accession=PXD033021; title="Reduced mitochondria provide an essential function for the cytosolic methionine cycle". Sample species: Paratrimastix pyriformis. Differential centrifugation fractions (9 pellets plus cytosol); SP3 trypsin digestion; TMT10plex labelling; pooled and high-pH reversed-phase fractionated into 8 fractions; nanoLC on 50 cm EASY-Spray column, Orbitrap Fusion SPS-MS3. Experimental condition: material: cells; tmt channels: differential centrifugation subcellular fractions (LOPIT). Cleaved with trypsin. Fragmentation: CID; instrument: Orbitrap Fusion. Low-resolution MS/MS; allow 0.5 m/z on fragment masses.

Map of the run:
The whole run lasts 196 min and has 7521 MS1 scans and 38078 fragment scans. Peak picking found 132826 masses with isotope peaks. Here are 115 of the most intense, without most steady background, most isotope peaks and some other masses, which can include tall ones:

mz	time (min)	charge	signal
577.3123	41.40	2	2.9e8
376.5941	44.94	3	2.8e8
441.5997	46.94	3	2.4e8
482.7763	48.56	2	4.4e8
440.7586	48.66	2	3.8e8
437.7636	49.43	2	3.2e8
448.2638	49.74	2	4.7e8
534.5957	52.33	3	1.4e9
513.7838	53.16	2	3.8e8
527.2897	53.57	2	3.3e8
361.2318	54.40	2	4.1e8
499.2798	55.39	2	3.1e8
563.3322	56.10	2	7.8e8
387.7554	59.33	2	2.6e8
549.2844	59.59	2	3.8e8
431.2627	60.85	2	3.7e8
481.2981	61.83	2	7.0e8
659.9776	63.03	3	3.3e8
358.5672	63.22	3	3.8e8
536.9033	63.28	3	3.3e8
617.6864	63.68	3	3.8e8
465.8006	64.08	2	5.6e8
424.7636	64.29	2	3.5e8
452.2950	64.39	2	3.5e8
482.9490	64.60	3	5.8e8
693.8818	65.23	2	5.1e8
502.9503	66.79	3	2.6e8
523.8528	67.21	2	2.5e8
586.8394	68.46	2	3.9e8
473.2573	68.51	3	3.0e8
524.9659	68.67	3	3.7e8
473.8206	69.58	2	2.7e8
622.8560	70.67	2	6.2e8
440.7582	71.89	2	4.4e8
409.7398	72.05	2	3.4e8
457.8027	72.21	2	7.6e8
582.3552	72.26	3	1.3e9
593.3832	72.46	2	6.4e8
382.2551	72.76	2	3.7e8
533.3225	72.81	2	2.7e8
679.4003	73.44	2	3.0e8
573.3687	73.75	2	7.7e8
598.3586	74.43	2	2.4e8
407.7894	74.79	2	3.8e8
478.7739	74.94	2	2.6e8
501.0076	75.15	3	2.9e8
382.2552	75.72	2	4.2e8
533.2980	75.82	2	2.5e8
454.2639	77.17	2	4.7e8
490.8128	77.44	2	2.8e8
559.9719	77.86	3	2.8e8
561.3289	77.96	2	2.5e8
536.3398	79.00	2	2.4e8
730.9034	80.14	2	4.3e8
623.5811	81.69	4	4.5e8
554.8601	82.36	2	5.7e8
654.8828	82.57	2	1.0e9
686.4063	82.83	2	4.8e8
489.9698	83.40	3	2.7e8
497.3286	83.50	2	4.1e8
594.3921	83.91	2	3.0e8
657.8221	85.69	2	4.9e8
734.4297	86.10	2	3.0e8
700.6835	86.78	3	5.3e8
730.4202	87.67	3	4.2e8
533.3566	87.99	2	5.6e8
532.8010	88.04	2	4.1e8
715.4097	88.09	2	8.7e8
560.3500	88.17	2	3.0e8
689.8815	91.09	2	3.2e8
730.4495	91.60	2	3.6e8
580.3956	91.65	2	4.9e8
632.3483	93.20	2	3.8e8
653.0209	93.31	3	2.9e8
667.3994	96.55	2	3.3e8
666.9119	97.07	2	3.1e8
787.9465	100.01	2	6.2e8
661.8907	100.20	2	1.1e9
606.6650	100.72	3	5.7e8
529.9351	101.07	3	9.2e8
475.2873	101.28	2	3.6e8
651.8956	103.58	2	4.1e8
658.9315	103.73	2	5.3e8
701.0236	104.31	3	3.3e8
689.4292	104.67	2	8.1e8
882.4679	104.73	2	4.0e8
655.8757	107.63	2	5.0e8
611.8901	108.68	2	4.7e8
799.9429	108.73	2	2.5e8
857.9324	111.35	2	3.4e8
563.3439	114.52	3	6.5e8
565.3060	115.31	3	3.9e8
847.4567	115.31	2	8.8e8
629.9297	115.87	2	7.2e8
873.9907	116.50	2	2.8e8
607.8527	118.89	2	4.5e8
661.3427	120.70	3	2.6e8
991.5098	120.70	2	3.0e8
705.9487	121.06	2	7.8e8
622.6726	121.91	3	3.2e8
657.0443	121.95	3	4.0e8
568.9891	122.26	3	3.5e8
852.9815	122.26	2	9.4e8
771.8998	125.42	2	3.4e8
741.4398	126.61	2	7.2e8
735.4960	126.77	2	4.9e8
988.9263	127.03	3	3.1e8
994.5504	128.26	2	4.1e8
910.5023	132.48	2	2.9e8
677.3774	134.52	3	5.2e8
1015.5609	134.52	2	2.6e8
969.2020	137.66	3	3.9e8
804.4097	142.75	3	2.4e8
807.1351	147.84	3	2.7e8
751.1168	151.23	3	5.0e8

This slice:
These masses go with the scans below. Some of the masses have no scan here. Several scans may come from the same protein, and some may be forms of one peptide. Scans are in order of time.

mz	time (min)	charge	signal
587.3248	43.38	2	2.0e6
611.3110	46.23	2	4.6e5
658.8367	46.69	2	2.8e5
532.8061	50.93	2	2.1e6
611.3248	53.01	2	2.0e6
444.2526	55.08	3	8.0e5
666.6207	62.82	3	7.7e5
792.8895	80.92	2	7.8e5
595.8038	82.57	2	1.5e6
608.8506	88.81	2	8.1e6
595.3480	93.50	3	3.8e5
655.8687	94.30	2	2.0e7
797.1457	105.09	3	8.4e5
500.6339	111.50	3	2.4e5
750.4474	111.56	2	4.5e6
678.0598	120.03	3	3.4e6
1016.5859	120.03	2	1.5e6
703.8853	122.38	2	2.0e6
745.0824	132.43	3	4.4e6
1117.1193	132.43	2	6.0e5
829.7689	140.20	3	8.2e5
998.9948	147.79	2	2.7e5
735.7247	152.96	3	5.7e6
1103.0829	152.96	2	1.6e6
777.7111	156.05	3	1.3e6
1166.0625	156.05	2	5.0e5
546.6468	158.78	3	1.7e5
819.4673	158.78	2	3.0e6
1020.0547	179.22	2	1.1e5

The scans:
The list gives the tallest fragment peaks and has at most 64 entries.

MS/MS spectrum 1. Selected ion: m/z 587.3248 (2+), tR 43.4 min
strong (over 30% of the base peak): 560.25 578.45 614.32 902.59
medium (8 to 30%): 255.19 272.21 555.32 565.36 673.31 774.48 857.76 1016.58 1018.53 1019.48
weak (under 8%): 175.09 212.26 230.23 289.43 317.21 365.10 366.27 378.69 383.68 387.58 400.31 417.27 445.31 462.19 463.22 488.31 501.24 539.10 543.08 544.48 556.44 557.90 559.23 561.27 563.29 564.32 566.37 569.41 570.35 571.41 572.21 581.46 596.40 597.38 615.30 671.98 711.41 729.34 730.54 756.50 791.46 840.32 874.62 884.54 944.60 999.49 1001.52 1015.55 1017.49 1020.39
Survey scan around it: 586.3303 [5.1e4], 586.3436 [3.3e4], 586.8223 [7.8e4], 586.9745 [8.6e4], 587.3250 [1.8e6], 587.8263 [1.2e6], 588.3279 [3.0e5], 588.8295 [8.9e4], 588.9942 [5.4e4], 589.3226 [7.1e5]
Interpretation: [TMT6plex]-SQDITQPR
Reliability: high, 99%
From: Dynein intermediate chain 2 (PAPYR_5578, A0ABQ8UHD0)
Explained peaks:
255.19: y2-NH3
272.21: y2
317.21: b1
400.31: y3
417.27: a2
445.31: b2
501.24: y4
560.25: b3
561.27: b3 M+1
578.45: parent-H2O^2
614.32: y5
615.30: y5 M+1
673.31: b4
729.34: y6
756.50: b5-H2O
774.48: b5
857.76: y7
884.54: b6-H2O
902.59: b6
999.49: b7

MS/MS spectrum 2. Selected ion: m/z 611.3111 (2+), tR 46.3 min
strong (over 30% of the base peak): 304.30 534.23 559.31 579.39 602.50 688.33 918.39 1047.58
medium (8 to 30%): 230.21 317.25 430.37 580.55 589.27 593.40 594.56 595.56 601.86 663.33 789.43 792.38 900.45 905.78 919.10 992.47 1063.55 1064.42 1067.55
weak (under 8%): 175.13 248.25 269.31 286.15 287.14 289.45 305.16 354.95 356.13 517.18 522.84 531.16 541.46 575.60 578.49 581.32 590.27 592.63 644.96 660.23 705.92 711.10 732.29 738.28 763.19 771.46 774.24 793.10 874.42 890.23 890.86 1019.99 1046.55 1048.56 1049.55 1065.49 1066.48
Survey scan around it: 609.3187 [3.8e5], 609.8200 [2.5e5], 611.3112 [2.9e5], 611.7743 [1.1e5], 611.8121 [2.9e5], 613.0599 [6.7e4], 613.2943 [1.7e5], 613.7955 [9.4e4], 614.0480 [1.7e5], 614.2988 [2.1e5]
Interpretation: [TMT6plex]-SLEETEER
Reliability: high, 99%
From: HECT-type E3 ubiquitin transferase (PAPYR_297, A0ABQ8V1V1)
Explained peaks:
175.13: y1
286.15: y2-H2O
287.14: y2-NH3
304.30: y2
317.25: b1
430.37: b2
517.18: y4-NH3
534.23: y4
541.46: b3-H2O
559.31: b3
602.50: parent-H2O^2
663.33: y5
688.33: b4
771.46: b5-H2O
774.24: y6-H2O
789.43: b5
792.38: y6
900.45: b6-H2O
918.39: b6
1047.58: b7
1048.56: b7 M+1

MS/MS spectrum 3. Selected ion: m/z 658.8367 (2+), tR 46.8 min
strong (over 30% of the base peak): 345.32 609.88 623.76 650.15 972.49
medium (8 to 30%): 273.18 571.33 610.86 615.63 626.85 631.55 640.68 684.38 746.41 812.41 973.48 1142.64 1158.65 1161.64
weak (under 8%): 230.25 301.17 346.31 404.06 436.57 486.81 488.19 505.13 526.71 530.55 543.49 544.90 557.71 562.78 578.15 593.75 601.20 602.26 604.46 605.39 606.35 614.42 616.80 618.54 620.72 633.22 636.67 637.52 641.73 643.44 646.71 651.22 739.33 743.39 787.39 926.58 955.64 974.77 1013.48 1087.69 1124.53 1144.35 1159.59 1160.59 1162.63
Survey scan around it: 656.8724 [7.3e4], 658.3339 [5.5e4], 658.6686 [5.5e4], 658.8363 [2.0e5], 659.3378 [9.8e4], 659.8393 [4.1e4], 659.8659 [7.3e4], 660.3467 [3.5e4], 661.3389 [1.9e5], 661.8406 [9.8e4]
Interpretation: [TMT6plex]-DPELQNSER
Reliability: high, 99%
From: Tubulin-tyrosine ligase (PAPYR_4157, A0ABQ8UKM7)
Explained peaks:
345.32: b1
486.81: y8^2
488.19: y4-NH3
571.33: b3
650.15: parent-H2O^2
684.38: b4
746.41: y6
812.41: b5
926.58: b6
972.49: y8
973.48: y8 M+1
1013.48: b7
1124.53: b8-H2O
1142.64: b8

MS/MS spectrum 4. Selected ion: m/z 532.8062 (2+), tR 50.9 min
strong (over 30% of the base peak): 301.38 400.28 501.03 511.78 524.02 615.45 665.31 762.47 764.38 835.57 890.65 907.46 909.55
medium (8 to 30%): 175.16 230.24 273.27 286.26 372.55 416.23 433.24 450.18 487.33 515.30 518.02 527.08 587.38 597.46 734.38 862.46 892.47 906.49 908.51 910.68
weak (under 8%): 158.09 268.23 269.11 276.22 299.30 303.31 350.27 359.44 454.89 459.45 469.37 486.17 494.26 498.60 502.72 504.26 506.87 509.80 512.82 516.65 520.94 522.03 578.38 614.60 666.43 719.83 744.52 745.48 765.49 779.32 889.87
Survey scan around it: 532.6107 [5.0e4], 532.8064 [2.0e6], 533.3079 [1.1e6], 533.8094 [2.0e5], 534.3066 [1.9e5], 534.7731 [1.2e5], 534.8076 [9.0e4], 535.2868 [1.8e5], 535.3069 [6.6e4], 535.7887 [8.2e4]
Interpretation: [TMT6plex]-AVSQFQR
Reliability: high, 99%
From: Dynein intermediate chain 2 (PAPYR_5578, A0ABQ8UHD0)
Explained peaks:
158.09: y1-NH3
175.16: y1
273.27: a1
286.26: y2-NH3
301.38: b1
303.31: y2
400.28: b2
433.24: y3-NH3
450.18: y3
459.45: a3
469.37: b3-H2O
487.33: b3
524.02: parent-H2O^2
578.38: y4
587.38: a4
597.46: b4-H2O
615.45: b4
665.31: y5
666.43: y5 M+1
744.52: b5-H2O
762.47: b5
764.38: y6
765.49: y6 M+1
890.65: b6

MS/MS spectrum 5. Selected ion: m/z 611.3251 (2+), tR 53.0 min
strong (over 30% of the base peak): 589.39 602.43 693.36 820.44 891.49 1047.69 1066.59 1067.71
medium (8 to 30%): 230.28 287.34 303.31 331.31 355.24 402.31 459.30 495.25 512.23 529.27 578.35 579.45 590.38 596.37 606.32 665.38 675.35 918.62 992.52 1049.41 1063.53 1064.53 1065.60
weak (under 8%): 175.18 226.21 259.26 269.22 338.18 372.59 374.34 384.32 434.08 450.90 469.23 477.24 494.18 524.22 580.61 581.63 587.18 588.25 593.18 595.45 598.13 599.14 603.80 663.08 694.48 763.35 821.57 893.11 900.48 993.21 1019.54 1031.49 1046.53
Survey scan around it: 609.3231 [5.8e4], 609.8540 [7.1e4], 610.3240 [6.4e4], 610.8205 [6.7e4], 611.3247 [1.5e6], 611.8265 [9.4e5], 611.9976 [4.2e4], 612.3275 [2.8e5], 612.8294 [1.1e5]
Interpretation: [TMT6plex]-TAGFSPQER
Reliability: high, 99%
From: Vesicle-fusing ATPase (PAPYR_9960, A0ABQ8UCR1)
Explained peaks:
175.18: y1
303.31: a1
331.31: b1
374.34: a2
384.32: b2-H2O
402.31: b2
459.30: b3
512.23: y4-NH3
529.27: y4
578.35: a4
602.43: parent-H2O^2
606.32: b4
665.38: a5
675.35: b5-H2O
693.36: b5
694.48: b5 M+1
763.35: y6
820.44: y7
821.57: y7 M+1
891.49: y8
900.48: b7-H2O
918.62: b7
1019.54: a8
1047.69: b8

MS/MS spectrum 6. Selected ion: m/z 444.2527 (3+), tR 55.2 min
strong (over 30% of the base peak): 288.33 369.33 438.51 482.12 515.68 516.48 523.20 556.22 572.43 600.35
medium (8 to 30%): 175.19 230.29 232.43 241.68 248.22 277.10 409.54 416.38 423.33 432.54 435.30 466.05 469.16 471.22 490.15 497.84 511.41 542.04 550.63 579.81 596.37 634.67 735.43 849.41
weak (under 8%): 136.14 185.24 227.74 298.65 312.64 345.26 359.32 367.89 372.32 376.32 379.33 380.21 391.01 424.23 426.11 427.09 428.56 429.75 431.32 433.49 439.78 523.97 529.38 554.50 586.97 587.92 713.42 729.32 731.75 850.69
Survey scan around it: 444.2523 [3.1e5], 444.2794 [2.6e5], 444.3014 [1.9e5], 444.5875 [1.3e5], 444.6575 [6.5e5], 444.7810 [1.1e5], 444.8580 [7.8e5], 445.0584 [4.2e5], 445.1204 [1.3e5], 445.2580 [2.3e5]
Interpretation: [TMT6plex]-LAGTYNIHGR
Reliability: high, 99%
From: Tubulin-tyrosine ligase (PAPYR_4157, A0ABQ8UKM7)
Explained peaks:
136.14: imm. Y
175.19: y1
185.24: y3^2
232.43: y2
241.68: y4^2
298.65: y5^2
369.33: y3
380.21: y6^2
416.38: b6-H2O^2
438.51: parent-H2O^3
471.22: b3
482.12: b7^2 or y4
550.63: b8^2
554.50: b4-H2O
572.43: b4
596.37: y5
735.43: b5
849.41: b6

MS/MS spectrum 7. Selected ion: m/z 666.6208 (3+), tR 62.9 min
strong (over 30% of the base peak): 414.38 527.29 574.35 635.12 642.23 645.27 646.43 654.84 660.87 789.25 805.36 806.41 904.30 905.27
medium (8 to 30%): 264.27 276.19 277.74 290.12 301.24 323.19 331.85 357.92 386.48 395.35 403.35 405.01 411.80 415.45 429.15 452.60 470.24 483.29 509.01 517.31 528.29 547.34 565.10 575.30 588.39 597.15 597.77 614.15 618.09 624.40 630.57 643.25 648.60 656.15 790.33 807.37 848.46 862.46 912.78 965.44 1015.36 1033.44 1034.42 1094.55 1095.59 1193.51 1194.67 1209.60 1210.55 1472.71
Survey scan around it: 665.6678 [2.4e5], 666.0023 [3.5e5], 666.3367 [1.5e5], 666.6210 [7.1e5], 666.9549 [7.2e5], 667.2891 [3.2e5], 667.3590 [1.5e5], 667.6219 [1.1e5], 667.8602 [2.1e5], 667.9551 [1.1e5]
Interpretation: [TMT6plex]-AIC[Carbamidomethyl]AC[Carbamidomethyl]C[Carbamidomethyl]EDFDGGHTR
Reliability: high, 99%
From: Uncharacterized protein (PAPYR_5574, A0ABQ8UHA4)
Explained peaks:
276.19: y2
301.24: b1
395.35: y7^2
414.38: b2
415.45: b2 M+1
452.60: y8^2
470.24: y4
517.31: y9^2
527.29: y5
528.29: y5 M+1
574.35: b3
575.30: b3 M+1
588.39: y10-H2O^2
597.15: y10^2
642.23: y6
643.25: y6 M+1
645.27: b4
646.43: b4 M+1
660.87: parent-H2O^3
789.25: y7
790.33: y7 M+1
805.36: b5
806.41: b5 M+1
904.30: y8
912.78: b14^2
965.44: b6
1033.44: y9
1034.42: y9 M+1
1094.55: b7
1193.51: y10
1194.67: y10 M+1
1209.60: b8

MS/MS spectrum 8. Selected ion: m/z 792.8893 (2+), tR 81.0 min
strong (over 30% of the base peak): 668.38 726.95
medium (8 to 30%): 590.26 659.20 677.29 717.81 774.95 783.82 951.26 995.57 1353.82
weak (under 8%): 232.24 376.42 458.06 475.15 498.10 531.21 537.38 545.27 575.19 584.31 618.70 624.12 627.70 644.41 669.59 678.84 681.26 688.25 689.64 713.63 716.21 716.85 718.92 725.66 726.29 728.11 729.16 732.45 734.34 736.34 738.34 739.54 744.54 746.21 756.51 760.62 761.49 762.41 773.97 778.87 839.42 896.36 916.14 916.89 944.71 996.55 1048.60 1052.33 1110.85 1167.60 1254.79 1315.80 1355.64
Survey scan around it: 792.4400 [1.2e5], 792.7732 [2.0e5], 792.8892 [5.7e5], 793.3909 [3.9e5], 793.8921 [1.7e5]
Interpretation: [TMT6plex]-GSYSGGTGVGDSVVN
Reliability: high, 99%
From: Vesicle-fusing ATPase (PAPYR_9960, A0ABQ8UCR1)
Explained peaks:
232.24: y2
537.38: b3
590.26: y6
681.26: b5
738.34: b6
783.82: parent-H2O^2
839.42: b7
896.36: b8
995.57: b9
996.55: b9 M+1
1048.60: y12
1167.60: b11
1254.79: b12
1353.82: b13

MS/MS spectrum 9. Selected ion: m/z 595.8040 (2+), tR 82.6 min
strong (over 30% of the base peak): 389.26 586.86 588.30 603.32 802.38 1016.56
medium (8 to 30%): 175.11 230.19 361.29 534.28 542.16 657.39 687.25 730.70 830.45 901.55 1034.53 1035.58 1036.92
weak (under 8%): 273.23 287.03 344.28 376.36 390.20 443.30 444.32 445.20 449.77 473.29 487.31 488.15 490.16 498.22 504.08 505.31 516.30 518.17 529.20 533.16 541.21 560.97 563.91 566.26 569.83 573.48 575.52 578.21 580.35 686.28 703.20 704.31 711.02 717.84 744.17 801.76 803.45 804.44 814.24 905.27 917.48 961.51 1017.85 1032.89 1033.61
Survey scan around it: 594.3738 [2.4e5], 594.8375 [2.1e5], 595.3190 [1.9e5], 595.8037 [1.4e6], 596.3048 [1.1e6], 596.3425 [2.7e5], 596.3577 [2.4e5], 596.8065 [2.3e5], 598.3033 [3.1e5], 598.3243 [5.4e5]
Interpretation: [TMT6plex]-GWDVDVDR
Reliability: high, 99%
From: Tubulin-tyrosine ligase (PAPYR_4157, A0ABQ8UKM7)
Explained peaks:
175.11: y1
389.26: y3
390.20: y3 M+1
445.20: a2
473.29: b2
487.31: y4-NH3
586.86: parent-H2O^2
588.30: b3
603.32: y5
687.25: b4
802.38: b5
803.45: b5 M+1
901.55: b6
1016.56: b7

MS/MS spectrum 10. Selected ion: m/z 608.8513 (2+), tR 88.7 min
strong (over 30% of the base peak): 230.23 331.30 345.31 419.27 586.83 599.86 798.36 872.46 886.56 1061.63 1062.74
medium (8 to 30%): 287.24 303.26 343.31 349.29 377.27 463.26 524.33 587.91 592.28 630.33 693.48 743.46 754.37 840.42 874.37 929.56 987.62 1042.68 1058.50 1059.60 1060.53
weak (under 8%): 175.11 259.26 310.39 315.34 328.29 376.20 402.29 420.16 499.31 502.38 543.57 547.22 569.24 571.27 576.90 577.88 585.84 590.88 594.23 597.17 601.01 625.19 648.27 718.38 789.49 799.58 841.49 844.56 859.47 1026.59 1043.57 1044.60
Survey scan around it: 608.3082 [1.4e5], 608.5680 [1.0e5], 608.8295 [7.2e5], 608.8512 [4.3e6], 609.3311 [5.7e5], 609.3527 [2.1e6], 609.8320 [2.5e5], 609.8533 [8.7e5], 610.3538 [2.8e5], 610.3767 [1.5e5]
Interpretation: [TMT6plex]-TPAMIEGLR
Reliability: fairly high, 95%
From: Methionine aminopeptidase 1 (PAPYR_6293, A0ABQ8UGX0)
Explained peaks:
175.11: y1
303.26: a1
328.29: y3-NH3
331.30: b1
345.31: y3
499.31: b3
599.86: parent-H2O^2
630.33: b4
718.38: y6
743.46: b5
789.49: y7
844.56: a6
872.46: b6
886.56: y8
929.56: b7
1042.68: b8
1043.57: b8 M+1

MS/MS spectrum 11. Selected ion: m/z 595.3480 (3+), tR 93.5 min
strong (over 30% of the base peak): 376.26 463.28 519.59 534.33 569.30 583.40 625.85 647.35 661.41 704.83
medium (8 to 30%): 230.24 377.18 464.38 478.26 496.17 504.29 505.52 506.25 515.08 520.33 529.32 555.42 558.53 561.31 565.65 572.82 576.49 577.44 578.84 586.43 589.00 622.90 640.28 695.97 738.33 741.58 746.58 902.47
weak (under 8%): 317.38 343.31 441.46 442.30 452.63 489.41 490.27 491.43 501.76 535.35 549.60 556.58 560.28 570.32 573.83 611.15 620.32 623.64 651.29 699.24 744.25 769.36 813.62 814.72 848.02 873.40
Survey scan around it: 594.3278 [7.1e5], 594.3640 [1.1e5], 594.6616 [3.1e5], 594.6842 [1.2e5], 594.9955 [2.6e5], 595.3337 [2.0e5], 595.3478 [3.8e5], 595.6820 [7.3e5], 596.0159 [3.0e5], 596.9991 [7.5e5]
Interpretation: [TMT6plex]-HC[Carbamidomethyl]LPPGFVLASK[TMT6plex]
Reliability: fairly high, 95%
From: Translation machinery-associated protein 46 (PAPYR_2783, A0ABQ8UT89)
Explained peaks:
376.26: y1
463.28: y2
464.38: y2 M+1
519.59: b7^2
534.33: y3
535.35: y3 M+1
560.28: b8-H2O^2
569.30: b8^2
572.82: y9^2
625.85: b9^2
640.28: b3
647.35: y4
661.41: b10^2
695.97: b11-H2O^2
704.83: b11^2
746.58: y5
873.40: b6-H2O

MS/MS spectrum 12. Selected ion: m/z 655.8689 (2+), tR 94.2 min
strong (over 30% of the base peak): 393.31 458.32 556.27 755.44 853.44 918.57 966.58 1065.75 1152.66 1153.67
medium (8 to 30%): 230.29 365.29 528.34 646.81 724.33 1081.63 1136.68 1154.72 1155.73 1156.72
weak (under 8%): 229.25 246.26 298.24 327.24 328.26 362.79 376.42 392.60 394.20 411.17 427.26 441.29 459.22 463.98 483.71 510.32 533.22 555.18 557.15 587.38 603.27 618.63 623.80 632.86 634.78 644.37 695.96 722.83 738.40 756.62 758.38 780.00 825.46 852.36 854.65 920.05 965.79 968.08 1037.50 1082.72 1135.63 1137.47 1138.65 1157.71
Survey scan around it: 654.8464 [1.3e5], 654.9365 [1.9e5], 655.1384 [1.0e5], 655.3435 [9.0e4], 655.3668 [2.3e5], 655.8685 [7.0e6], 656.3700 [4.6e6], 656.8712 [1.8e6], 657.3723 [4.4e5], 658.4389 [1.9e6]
Interpretation: [TMT6plex]-YYPAELVAR
Reliability: high, 99%
From: Vesicle-fusing ATPase (PAPYR_9960, A0ABQ8UCR1)
Explained peaks:
229.25: y2-NH3
246.26: y2
327.24: y3-H2O
328.26: y3-NH3
365.29: a1
393.31: b1
394.20: b1 M+1
441.29: y4-NH3
458.32: y4
459.22: y4 M+1
528.34: a2
556.27: b2
557.15: b2 M+1
587.38: y5
646.81: parent-H2O^2
724.33: b4
738.40: y7-NH3
755.44: y7
756.62: y7 M+1
825.46: a5
853.44: b5
918.57: y8
966.58: b6
1065.75: b7
1136.68: b8

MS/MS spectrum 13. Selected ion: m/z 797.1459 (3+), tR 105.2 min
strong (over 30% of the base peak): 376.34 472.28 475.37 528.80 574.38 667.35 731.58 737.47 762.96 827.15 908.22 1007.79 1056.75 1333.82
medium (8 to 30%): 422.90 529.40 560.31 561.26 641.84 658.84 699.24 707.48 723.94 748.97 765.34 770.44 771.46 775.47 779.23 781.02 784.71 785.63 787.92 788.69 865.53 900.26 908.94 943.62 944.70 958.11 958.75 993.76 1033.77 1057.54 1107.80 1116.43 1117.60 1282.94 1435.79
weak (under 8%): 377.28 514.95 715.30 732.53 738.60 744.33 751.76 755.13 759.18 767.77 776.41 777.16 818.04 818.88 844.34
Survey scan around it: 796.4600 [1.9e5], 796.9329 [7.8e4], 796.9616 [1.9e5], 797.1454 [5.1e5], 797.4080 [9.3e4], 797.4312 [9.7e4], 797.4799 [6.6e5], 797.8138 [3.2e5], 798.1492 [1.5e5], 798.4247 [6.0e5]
Interpretation: [TMT6plex]-K[TMT6plex]WAVLPENQQYVVK[TMT6plex]
Reliability: high, 99%
From: Vesicle-fusing ATPase (PAPYR_9960, A0ABQ8UCR1)
Explained peaks:
376.34: y1
377.28: y1 M+1
422.90: b3^2
472.28: b4^2
475.37: y2
528.80: b5^2
574.38: y3
641.84: b7^2
667.35: y9^2
699.24: b8^2
723.94: y10^2
737.47: y4
738.60: y4 M+1
762.96: b9^2
818.04: b10-H2O^2
827.15: b10^2
865.53: y5
908.94: b11^2
943.62: b4
944.70: b4 M+1
958.11: b12^2
993.76: y6
1007.79: b13^2
1056.75: b5
1107.80: y7
1282.94: b7
1333.82: y9

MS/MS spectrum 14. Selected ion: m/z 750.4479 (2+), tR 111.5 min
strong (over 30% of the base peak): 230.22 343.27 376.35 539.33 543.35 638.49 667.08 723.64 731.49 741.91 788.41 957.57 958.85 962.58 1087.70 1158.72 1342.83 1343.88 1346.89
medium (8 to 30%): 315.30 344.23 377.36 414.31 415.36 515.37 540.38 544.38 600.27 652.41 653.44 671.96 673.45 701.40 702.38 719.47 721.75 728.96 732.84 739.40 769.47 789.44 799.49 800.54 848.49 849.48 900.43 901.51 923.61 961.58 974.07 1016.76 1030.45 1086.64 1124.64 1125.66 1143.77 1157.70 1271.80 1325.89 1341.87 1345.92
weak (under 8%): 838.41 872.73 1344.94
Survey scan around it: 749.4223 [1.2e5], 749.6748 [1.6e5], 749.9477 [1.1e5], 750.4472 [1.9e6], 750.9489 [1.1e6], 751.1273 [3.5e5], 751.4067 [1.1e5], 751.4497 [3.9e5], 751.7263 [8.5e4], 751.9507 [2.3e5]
Interpretation: [TMT6plex]-LAEGTFLYK[TMT6plex]
Reliability: high, 99%
From: Tubulin-tyrosine ligase (PAPYR_4157, A0ABQ8UKM7)
Explained peaks:
315.30: a1
343.27: b1
376.35: y1
377.36: y1 M+1
414.31: b2
515.37: a3
539.33: y2
543.35: b3
544.38: b3 M+1
600.27: b4
652.41: y3
673.45: a5
701.40: b5
741.91: parent-H2O^2
799.49: y4
848.49: b6
900.43: y5
957.57: y6
961.58: b7
1086.64: y7
1124.64: b8
1157.70: y8

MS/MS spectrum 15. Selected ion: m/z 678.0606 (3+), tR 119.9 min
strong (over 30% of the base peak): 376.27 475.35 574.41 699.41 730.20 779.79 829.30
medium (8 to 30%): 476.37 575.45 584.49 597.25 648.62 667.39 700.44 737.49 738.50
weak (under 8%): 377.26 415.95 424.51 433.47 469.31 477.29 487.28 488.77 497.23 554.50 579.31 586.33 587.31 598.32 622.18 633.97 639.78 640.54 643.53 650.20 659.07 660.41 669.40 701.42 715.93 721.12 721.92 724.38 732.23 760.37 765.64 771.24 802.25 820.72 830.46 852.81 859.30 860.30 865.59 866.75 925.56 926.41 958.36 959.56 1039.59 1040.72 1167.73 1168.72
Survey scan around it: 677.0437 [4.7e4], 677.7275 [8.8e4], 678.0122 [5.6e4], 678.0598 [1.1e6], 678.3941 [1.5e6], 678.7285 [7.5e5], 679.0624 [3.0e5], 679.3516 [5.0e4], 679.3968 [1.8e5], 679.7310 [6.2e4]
Against scan 13, the neutral mass is about 357.26 Da lighter. Recurring here: that scan's y1, y2, y3, y4, y5 and y9^2. Shifted by that mass, divided by the ion's charge: that scan's b4 to 586.33 (b3 here), b5 to 699.41 (b4 here), b7 to 925.56 (b6 here), b9^2 to 584.49 (b8^2 here), b10^2 to 648.62 (b9^2 here).
Interpretation: [TMT6plex]-WAVLPENQQYVVK[TMT6plex]
Reliability: high, 99%
From: Vesicle-fusing ATPase (PAPYR_9960, A0ABQ8UCR1)
Explained peaks:
376.27: y1
377.26: y1 M+1
469.31: b2-H2O
475.35: y2
476.37: y2 M+1
554.50: y7^2
574.41: y3
575.45: y3 M+1
584.49: b8^2
586.33: b3
587.31: b3 M+1
648.62: b9^2
667.39: y9^2
699.41: b4
700.44: b4 M+1
730.20: b10^2
737.49: y4
738.50: y4 M+1
779.79: b11^2
829.30: b12^2
865.59: y5
866.75: y5 M+1
925.56: b6
926.41: b6 M+1
1039.59: b7
1040.72: b7 M+1
1167.73: b8

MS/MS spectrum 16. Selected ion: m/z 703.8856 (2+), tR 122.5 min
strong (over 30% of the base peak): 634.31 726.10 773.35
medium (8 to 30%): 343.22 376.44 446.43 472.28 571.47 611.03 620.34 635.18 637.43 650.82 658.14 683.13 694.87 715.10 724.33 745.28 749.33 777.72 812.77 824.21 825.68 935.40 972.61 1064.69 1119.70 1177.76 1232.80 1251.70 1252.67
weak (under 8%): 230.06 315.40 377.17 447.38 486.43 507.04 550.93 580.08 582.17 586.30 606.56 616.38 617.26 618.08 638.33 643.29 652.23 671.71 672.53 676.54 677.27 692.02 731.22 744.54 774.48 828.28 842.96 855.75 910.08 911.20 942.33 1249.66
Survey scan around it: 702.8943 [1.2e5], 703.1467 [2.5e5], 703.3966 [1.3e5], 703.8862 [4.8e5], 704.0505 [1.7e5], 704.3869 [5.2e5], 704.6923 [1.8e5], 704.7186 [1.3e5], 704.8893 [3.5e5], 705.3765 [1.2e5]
Interpretation: [TMT6plex]-LEWDQAFIR
Reliability: high, 98%
From: Vesicle-fusing ATPase (PAPYR_9960, A0ABQ8UCR1)
Explained peaks:
343.22: b1
472.28: b2
616.38: y5-H2O
634.31: y5
635.18: y5 M+1
694.87: parent-H2O^2
749.33: y6
773.35: b4
774.48: b4 M+1
935.40: y7
972.61: b6
1064.69: y8

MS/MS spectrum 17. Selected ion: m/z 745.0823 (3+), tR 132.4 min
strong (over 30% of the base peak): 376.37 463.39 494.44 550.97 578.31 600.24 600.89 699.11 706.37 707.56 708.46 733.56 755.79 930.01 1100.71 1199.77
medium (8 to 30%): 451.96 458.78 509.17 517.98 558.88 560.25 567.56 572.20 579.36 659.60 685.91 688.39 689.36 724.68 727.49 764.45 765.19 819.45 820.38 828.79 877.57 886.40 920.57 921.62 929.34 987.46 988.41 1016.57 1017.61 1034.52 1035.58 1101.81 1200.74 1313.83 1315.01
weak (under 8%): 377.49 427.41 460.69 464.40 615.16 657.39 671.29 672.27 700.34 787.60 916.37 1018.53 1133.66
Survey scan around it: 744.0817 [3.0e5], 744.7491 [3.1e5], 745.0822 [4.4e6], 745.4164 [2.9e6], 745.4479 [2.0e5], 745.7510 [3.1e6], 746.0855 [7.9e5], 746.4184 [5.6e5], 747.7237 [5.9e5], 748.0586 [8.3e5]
Interpretation: [TMT6plex]-SILEDEALVNTLQDSK[TMT6plex]
Reliability: high, 99%
From: Dynein-1-beta heavy chain (PAPYR_7517, A0ABQ8UCW4)
Explained peaks:
376.37: y1
377.49: y1 M+1
460.69: y6^2
463.39: y2
464.40: y2 M+1
494.44: b7^2
517.98: y7^2
550.97: b8^2
560.25: y3-H2O
567.56: y8^2
578.31: y3
579.36: y3 M+1
600.24: b9^2
657.39: b10^2
659.60: y10^2
672.27: b4
688.39: y4-H2O
689.36: y4-NH3
699.11: b11-H2O^2
706.37: y4
764.45: b12^2
787.60: b5
819.45: y5
828.79: b13^2
886.40: b14^2
916.37: b6
920.57: y6
921.62: y6 M+1
929.34: b15^2
987.46: b7
988.41: b7 M+1
1016.57: y7-H2O
1017.61: y7-NH3
1018.53: y7-NH3 M+1
1034.52: y7
1100.71: b8
1101.81: b8 M+1
1133.66: y8
1199.77: b9
1200.74: b9 M+1
1313.83: b10
1315.01: b10 M+1

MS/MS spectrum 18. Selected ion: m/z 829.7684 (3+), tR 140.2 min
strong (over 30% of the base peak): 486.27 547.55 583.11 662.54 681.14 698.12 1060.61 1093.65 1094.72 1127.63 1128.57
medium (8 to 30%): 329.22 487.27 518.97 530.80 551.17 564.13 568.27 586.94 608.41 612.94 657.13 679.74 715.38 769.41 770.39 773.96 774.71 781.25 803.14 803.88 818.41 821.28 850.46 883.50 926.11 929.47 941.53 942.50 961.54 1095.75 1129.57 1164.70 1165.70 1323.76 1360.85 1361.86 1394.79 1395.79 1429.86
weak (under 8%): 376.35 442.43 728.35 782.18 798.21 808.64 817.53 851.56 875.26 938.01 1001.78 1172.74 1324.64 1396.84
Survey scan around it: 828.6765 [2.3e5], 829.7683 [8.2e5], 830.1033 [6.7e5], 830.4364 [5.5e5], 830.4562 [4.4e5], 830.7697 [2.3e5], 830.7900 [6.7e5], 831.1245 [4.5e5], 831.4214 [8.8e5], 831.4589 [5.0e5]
Interpretation: [TMT6plex]-TSYSIC[Carbamidomethyl]WPVAPINPGEPLTR
Reliability: fairly high, 90%
From: Tubulin-tyrosine ligase (PAPYR_4157, A0ABQ8UKM7)
Explained peaks:
442.43: y8^2
486.27: y4
487.27: y4 M+1
547.55: y10^2
583.11: y11^2
662.54: b9^2
681.14: y13^2
698.12: b10^2
769.41: y7
773.96: y14^2
803.14: b12^2
883.50: y8
941.53: b6
942.50: b6 M+1
1001.78: b16^2
1093.65: y10
1094.72: y10 M+1
1127.63: b7
1128.57: b7 M+1
1164.70: y11
1165.70: y11 M+1
1323.76: b9
1324.64: b9 M+1
1360.85: y13
1394.79: b10
1395.79: b10 M+1

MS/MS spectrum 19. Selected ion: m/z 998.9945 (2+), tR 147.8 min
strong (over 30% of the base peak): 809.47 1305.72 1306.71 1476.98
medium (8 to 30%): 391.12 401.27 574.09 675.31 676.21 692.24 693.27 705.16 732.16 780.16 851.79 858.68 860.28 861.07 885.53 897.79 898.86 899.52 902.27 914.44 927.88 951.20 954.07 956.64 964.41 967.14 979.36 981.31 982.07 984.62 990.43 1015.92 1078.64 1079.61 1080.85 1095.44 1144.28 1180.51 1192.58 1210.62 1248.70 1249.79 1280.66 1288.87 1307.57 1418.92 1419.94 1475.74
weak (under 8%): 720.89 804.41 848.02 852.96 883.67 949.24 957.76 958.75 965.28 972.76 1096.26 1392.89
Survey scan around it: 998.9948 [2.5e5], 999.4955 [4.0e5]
Interpretation: FENMGIGGLDNEFATILR
Reliability: high, 99%
From: Vesicle-fusing ATPase (PAPYR_9960, A0ABQ8UCR1)
Explained peaks:
391.12: b3
401.27: y3
675.31: b6-NH3
692.24: b6
804.41: y15^2
1078.64: y9
1079.61: y9 M+1
1248.70: y11
1249.79: y11 M+1
1305.72: y12
1418.92: y13
1475.74: y14

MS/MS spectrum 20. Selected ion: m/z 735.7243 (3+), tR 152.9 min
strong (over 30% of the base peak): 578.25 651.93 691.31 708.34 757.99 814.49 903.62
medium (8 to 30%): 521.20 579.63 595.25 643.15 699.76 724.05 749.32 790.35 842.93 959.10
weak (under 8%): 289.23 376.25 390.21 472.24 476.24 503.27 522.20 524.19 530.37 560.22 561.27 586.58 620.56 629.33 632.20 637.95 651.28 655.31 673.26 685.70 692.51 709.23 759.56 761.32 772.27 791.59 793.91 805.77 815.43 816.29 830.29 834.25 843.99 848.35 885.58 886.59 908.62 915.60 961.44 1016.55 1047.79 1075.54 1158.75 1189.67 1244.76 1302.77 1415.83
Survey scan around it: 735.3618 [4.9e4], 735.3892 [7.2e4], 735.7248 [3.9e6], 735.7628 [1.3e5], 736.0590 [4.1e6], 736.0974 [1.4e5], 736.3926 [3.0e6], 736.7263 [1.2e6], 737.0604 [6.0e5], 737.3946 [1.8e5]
Interpretation: [TMT6plex]-MDGVESLNNILVIGMTNR
Reliability: high, 99%
From: Vesicle-fusing ATPase (PAPYR_9960, A0ABQ8UCR1)
Explained peaks:
289.23: y2
390.21: y3
476.24: b2
503.27: y4-H2O
521.20: y4
522.20: y4 M+1
560.22: y5-H2O
578.25: y5
595.25: b9^2
632.20: b4
643.15: b10-H2O^2 or b10-NH3^2
651.93: b10^2
673.26: y6-H2O
691.31: y6
699.76: b11-H2O^2 or b11-NH3^2
708.34: b11^2
749.32: b12-H2O^2 or b12-NH3^2
757.99: b12^2
761.32: b5
790.35: y7
814.49: b13^2
830.29: b6-H2O
842.93: b14^2
848.35: b6
903.62: y8
908.62: b15^2
959.10: b16^2
961.44: b7
1016.55: y9
1075.54: b8
1189.67: b9

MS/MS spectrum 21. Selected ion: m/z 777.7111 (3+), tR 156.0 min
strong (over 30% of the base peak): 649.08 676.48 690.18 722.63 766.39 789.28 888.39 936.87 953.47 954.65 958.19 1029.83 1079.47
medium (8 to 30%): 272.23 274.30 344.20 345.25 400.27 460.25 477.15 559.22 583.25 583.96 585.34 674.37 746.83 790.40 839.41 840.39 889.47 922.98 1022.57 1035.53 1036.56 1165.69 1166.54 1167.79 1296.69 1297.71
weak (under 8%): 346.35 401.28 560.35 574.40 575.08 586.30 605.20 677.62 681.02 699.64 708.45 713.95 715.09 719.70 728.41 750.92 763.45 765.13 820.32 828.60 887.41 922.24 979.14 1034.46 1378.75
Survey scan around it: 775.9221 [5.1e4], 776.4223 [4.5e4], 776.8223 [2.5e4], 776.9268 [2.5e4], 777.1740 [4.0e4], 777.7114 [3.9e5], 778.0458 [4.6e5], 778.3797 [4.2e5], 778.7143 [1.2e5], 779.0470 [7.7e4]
Interpretation: [TMT6plex]-DLFAYNPDMFVDDVDAVR
Reliability: high, 99%
From: Translation machinery-associated protein 46 (PAPYR_2783, A0ABQ8UT89)
Explained peaks:
274.30: y2
345.25: y3
460.25: y4
559.22: y5
560.35: y5 M+1
583.96: y10^2
605.20: b3
649.08: b9^2
674.37: y6
676.48: b4
677.62: b4 M+1
690.18: y12^2
722.63: b10^2
746.83: y13^2
789.28: y7
790.40: y7 M+1
828.60: y14^2
839.41: b5
840.39: b5 M+1
888.39: y8
889.47: y8 M+1
953.47: b6
954.65: b6 M+1
1022.57: a7
1029.83: b16^2
1035.53: y9
1036.56: y9 M+1
1079.47: b17^2
1165.69: b8
1166.54: y10
1296.69: b9
1297.71: b9 M+1
1378.75: y12

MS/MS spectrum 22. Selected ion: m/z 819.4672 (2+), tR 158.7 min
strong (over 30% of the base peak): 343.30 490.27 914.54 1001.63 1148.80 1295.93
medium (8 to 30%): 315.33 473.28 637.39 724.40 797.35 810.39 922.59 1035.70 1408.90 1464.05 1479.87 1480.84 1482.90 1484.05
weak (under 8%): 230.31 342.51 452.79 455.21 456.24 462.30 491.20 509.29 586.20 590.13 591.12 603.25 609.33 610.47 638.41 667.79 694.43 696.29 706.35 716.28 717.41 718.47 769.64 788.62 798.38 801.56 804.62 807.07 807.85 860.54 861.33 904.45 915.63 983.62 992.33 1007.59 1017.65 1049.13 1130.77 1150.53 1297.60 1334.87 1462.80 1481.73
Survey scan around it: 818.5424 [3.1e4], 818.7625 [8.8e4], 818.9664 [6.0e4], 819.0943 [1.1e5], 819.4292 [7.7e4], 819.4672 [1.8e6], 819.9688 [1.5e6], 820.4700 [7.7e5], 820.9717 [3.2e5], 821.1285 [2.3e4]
Interpretation: [TMT6plex]-LFFSPTLIWER
Reliability: high, 99%
From: Derlin (PAPYR_5556, A0ABQ8UH69)
Explained peaks:
315.33: a1
343.30: b1
462.30: a2
473.28: y3-NH3
490.27: y3
491.20: y3 M+1
603.25: y4
637.39: b3
638.41: b3 M+1
724.40: b4
810.39: parent-H2O^2
914.54: y7
915.63: y7 M+1
922.59: b6
983.62: y8-H2O
1001.63: y8
1017.65: b7-H2O
1035.70: b7
1148.80: b8 or y9
1295.93: y10
1334.87: b9
1464.05: b10

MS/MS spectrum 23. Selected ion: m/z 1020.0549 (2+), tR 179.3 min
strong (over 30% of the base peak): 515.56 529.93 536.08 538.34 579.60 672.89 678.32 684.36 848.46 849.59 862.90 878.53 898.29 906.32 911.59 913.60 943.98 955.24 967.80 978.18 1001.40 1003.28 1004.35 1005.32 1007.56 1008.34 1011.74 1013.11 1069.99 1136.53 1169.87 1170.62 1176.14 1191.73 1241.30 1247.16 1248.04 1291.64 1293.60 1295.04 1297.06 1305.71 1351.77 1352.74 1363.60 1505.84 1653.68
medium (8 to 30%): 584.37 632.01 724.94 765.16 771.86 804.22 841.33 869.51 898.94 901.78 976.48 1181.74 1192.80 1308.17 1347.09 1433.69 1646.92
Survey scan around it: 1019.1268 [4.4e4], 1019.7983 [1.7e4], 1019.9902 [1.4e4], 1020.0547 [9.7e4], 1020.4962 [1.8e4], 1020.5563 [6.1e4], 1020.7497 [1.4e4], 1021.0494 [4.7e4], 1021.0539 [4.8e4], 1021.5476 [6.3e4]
Interpretation: [TMT6plex]-ASFTEILAEIGAVDAFR
Reliability: medium, 65%
Close rivals: [TMT6plex]-PM[Oxidation]PARATPEQLEAARR (very low, 10%)
Different peptides fit this precursor.
From: Vesicle-fusing ATPase (PAPYR_9960, A0ABQ8UCR1), if the peptide is right
Explained peaks for the leading candidate:
678.32: y6
765.16: b5
848.46: y8
849.59: y8 M+1
878.53: b6
1191.73: b9
1192.80: b9 M+1
1646.92: b14

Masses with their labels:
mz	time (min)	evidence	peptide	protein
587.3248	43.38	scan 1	[TMT6plex]-SQDITQPR	Dynein intermediate chain 2 (A0ABQ8UHD0)
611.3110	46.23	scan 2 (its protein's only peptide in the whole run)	[TMT6plex]-SLEETEER	HECT-type E3 ubiquitin transferase (A0ABQ8V1V1) (rests on one peptide)
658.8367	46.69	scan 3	[TMT6plex]-DPELQNSER	Tubulin-tyrosine ligase (A0ABQ8UKM7)
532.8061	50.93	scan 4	[TMT6plex]-AVSQFQR	Dynein intermediate chain 2 (A0ABQ8UHD0)
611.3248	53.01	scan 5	[TMT6plex]-TAGFSPQER	Vesicle-fusing ATPase (A0ABQ8UCR1)
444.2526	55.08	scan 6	[TMT6plex]-LAGTYNIHGR	Tubulin-tyrosine ligase (A0ABQ8UKM7)
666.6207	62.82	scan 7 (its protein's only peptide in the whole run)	[TMT6plex]-AIC[Carbamidomethyl]AC[Carbamidomethyl]C[Carbamidomethyl]EDFDGGHTR	Uncharacterized protein (A0ABQ8UHA4) (rests on one peptide)
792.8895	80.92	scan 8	[TMT6plex]-GSYSGGTGVGDSVVN	Vesicle-fusing ATPase (A0ABQ8UCR1)
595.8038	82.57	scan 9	[TMT6plex]-GWDVDVDR	Tubulin-tyrosine ligase (A0ABQ8UKM7)
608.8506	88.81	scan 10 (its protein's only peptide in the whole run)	[TMT6plex]-TPAMIEGLR	Methionine aminopeptidase 1 (A0ABQ8UGX0) (rests on one peptide)
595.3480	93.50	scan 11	[TMT6plex]-HC[Carbamidomethyl]LPPGFVLASK[TMT6plex]	Translation machinery-associated protein 46 (A0ABQ8UT89)
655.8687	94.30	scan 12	[TMT6plex]-YYPAELVAR	Vesicle-fusing ATPase (A0ABQ8UCR1)
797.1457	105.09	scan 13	[TMT6plex]-K[TMT6plex]WAVLPENQQYVVK[TMT6plex]	Vesicle-fusing ATPase (A0ABQ8UCR1)
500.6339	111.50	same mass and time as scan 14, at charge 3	[TMT6plex]-LAEGTFLYK[TMT6plex]	Tubulin-tyrosine ligase (A0ABQ8UKM7)
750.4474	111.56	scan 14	[TMT6plex]-LAEGTFLYK[TMT6plex]	Tubulin-tyrosine ligase (A0ABQ8UKM7)
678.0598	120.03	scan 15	[TMT6plex]-WAVLPENQQYVVK[TMT6plex]	Vesicle-fusing ATPase (A0ABQ8UCR1)
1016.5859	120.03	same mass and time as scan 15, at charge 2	[TMT6plex]-WAVLPENQQYVVK[TMT6plex]	Vesicle-fusing ATPase (A0ABQ8UCR1)
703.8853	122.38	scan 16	[TMT6plex]-LEWDQAFIR	Vesicle-fusing ATPase (A0ABQ8UCR1)
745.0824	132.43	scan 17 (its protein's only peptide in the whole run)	[TMT6plex]-SILEDEALVNTLQDSK[TMT6plex]	Dynein-1-beta heavy chain (A0ABQ8UCW4) (rests on one peptide)
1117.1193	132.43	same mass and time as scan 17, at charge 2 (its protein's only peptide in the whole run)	[TMT6plex]-SILEDEALVNTLQDSK[TMT6plex]	Dynein-1-beta heavy chain (A0ABQ8UCW4) (rests on one peptide)
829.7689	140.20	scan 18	[TMT6plex]-TSYSIC[Carbamidomethyl]WPVAPINPGEPLTR	Tubulin-tyrosine ligase (A0ABQ8UKM7)
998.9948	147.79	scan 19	FENMGIGGLDNEFATILR	Vesicle-fusing ATPase (A0ABQ8UCR1)
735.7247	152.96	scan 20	[TMT6plex]-MDGVESLNNILVIGMTNR	Vesicle-fusing ATPase (A0ABQ8UCR1)
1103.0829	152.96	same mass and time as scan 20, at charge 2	[TMT6plex]-MDGVESLNNILVIGMTNR	Vesicle-fusing ATPase (A0ABQ8UCR1)
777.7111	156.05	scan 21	[TMT6plex]-DLFAYNPDMFVDDVDAVR	Translation machinery-associated protein 46 (A0ABQ8UT89)
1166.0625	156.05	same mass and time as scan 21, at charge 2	[TMT6plex]-DLFAYNPDMFVDDVDAVR	Translation machinery-associated protein 46 (A0ABQ8UT89)
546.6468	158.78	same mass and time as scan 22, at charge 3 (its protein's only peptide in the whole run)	[TMT6plex]-LFFSPTLIWER	Derlin (A0ABQ8UH69) (rests on one peptide)
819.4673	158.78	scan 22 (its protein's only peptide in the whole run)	[TMT6plex]-LFFSPTLIWER	Derlin (A0ABQ8UH69) (rests on one peptide)
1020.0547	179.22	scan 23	[TMT6plex]-ASFTEILAEIGAVDAFR (uncertain)	Vesicle-fusing ATPase (A0ABQ8UCR1), if the peptide is right

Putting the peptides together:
- Scans 1 and 4: 2 peptides of Dynein intermediate chain 2 (PAPYR_5578, A0ABQ8UHD0). These scans cover residues 142-149 and 182-188 of its 552 residues.
- Scans 3, 6, 9, 14 and 18: 5 peptides of Tubulin-tyrosine ligase (PAPYR_4157, A0ABQ8UKM7). These scans cover residues 260-268, 274-282, 794-801, 1387-1396 and 1426-1445 of its 1956 residues.
- Scans 5, 8, 12, 13, 15, 16, 19 and 20: 8 peptides of Vesicle-fusing ATPase (PAPYR_9960, A0ABQ8UCR1). These scans cover residues 228-236, 274-282, 513-526, 660-677, 684-692, 783-797 and 803-820 of its 862 residues. Scan 23 may belong here too.
- Scans 11 and 21: 2 peptides of Translation machinery-associated protein 46 (PAPYR_2783, A0ABQ8UT89). These scans cover residues 206-217 and 293-310 of its 359 residues.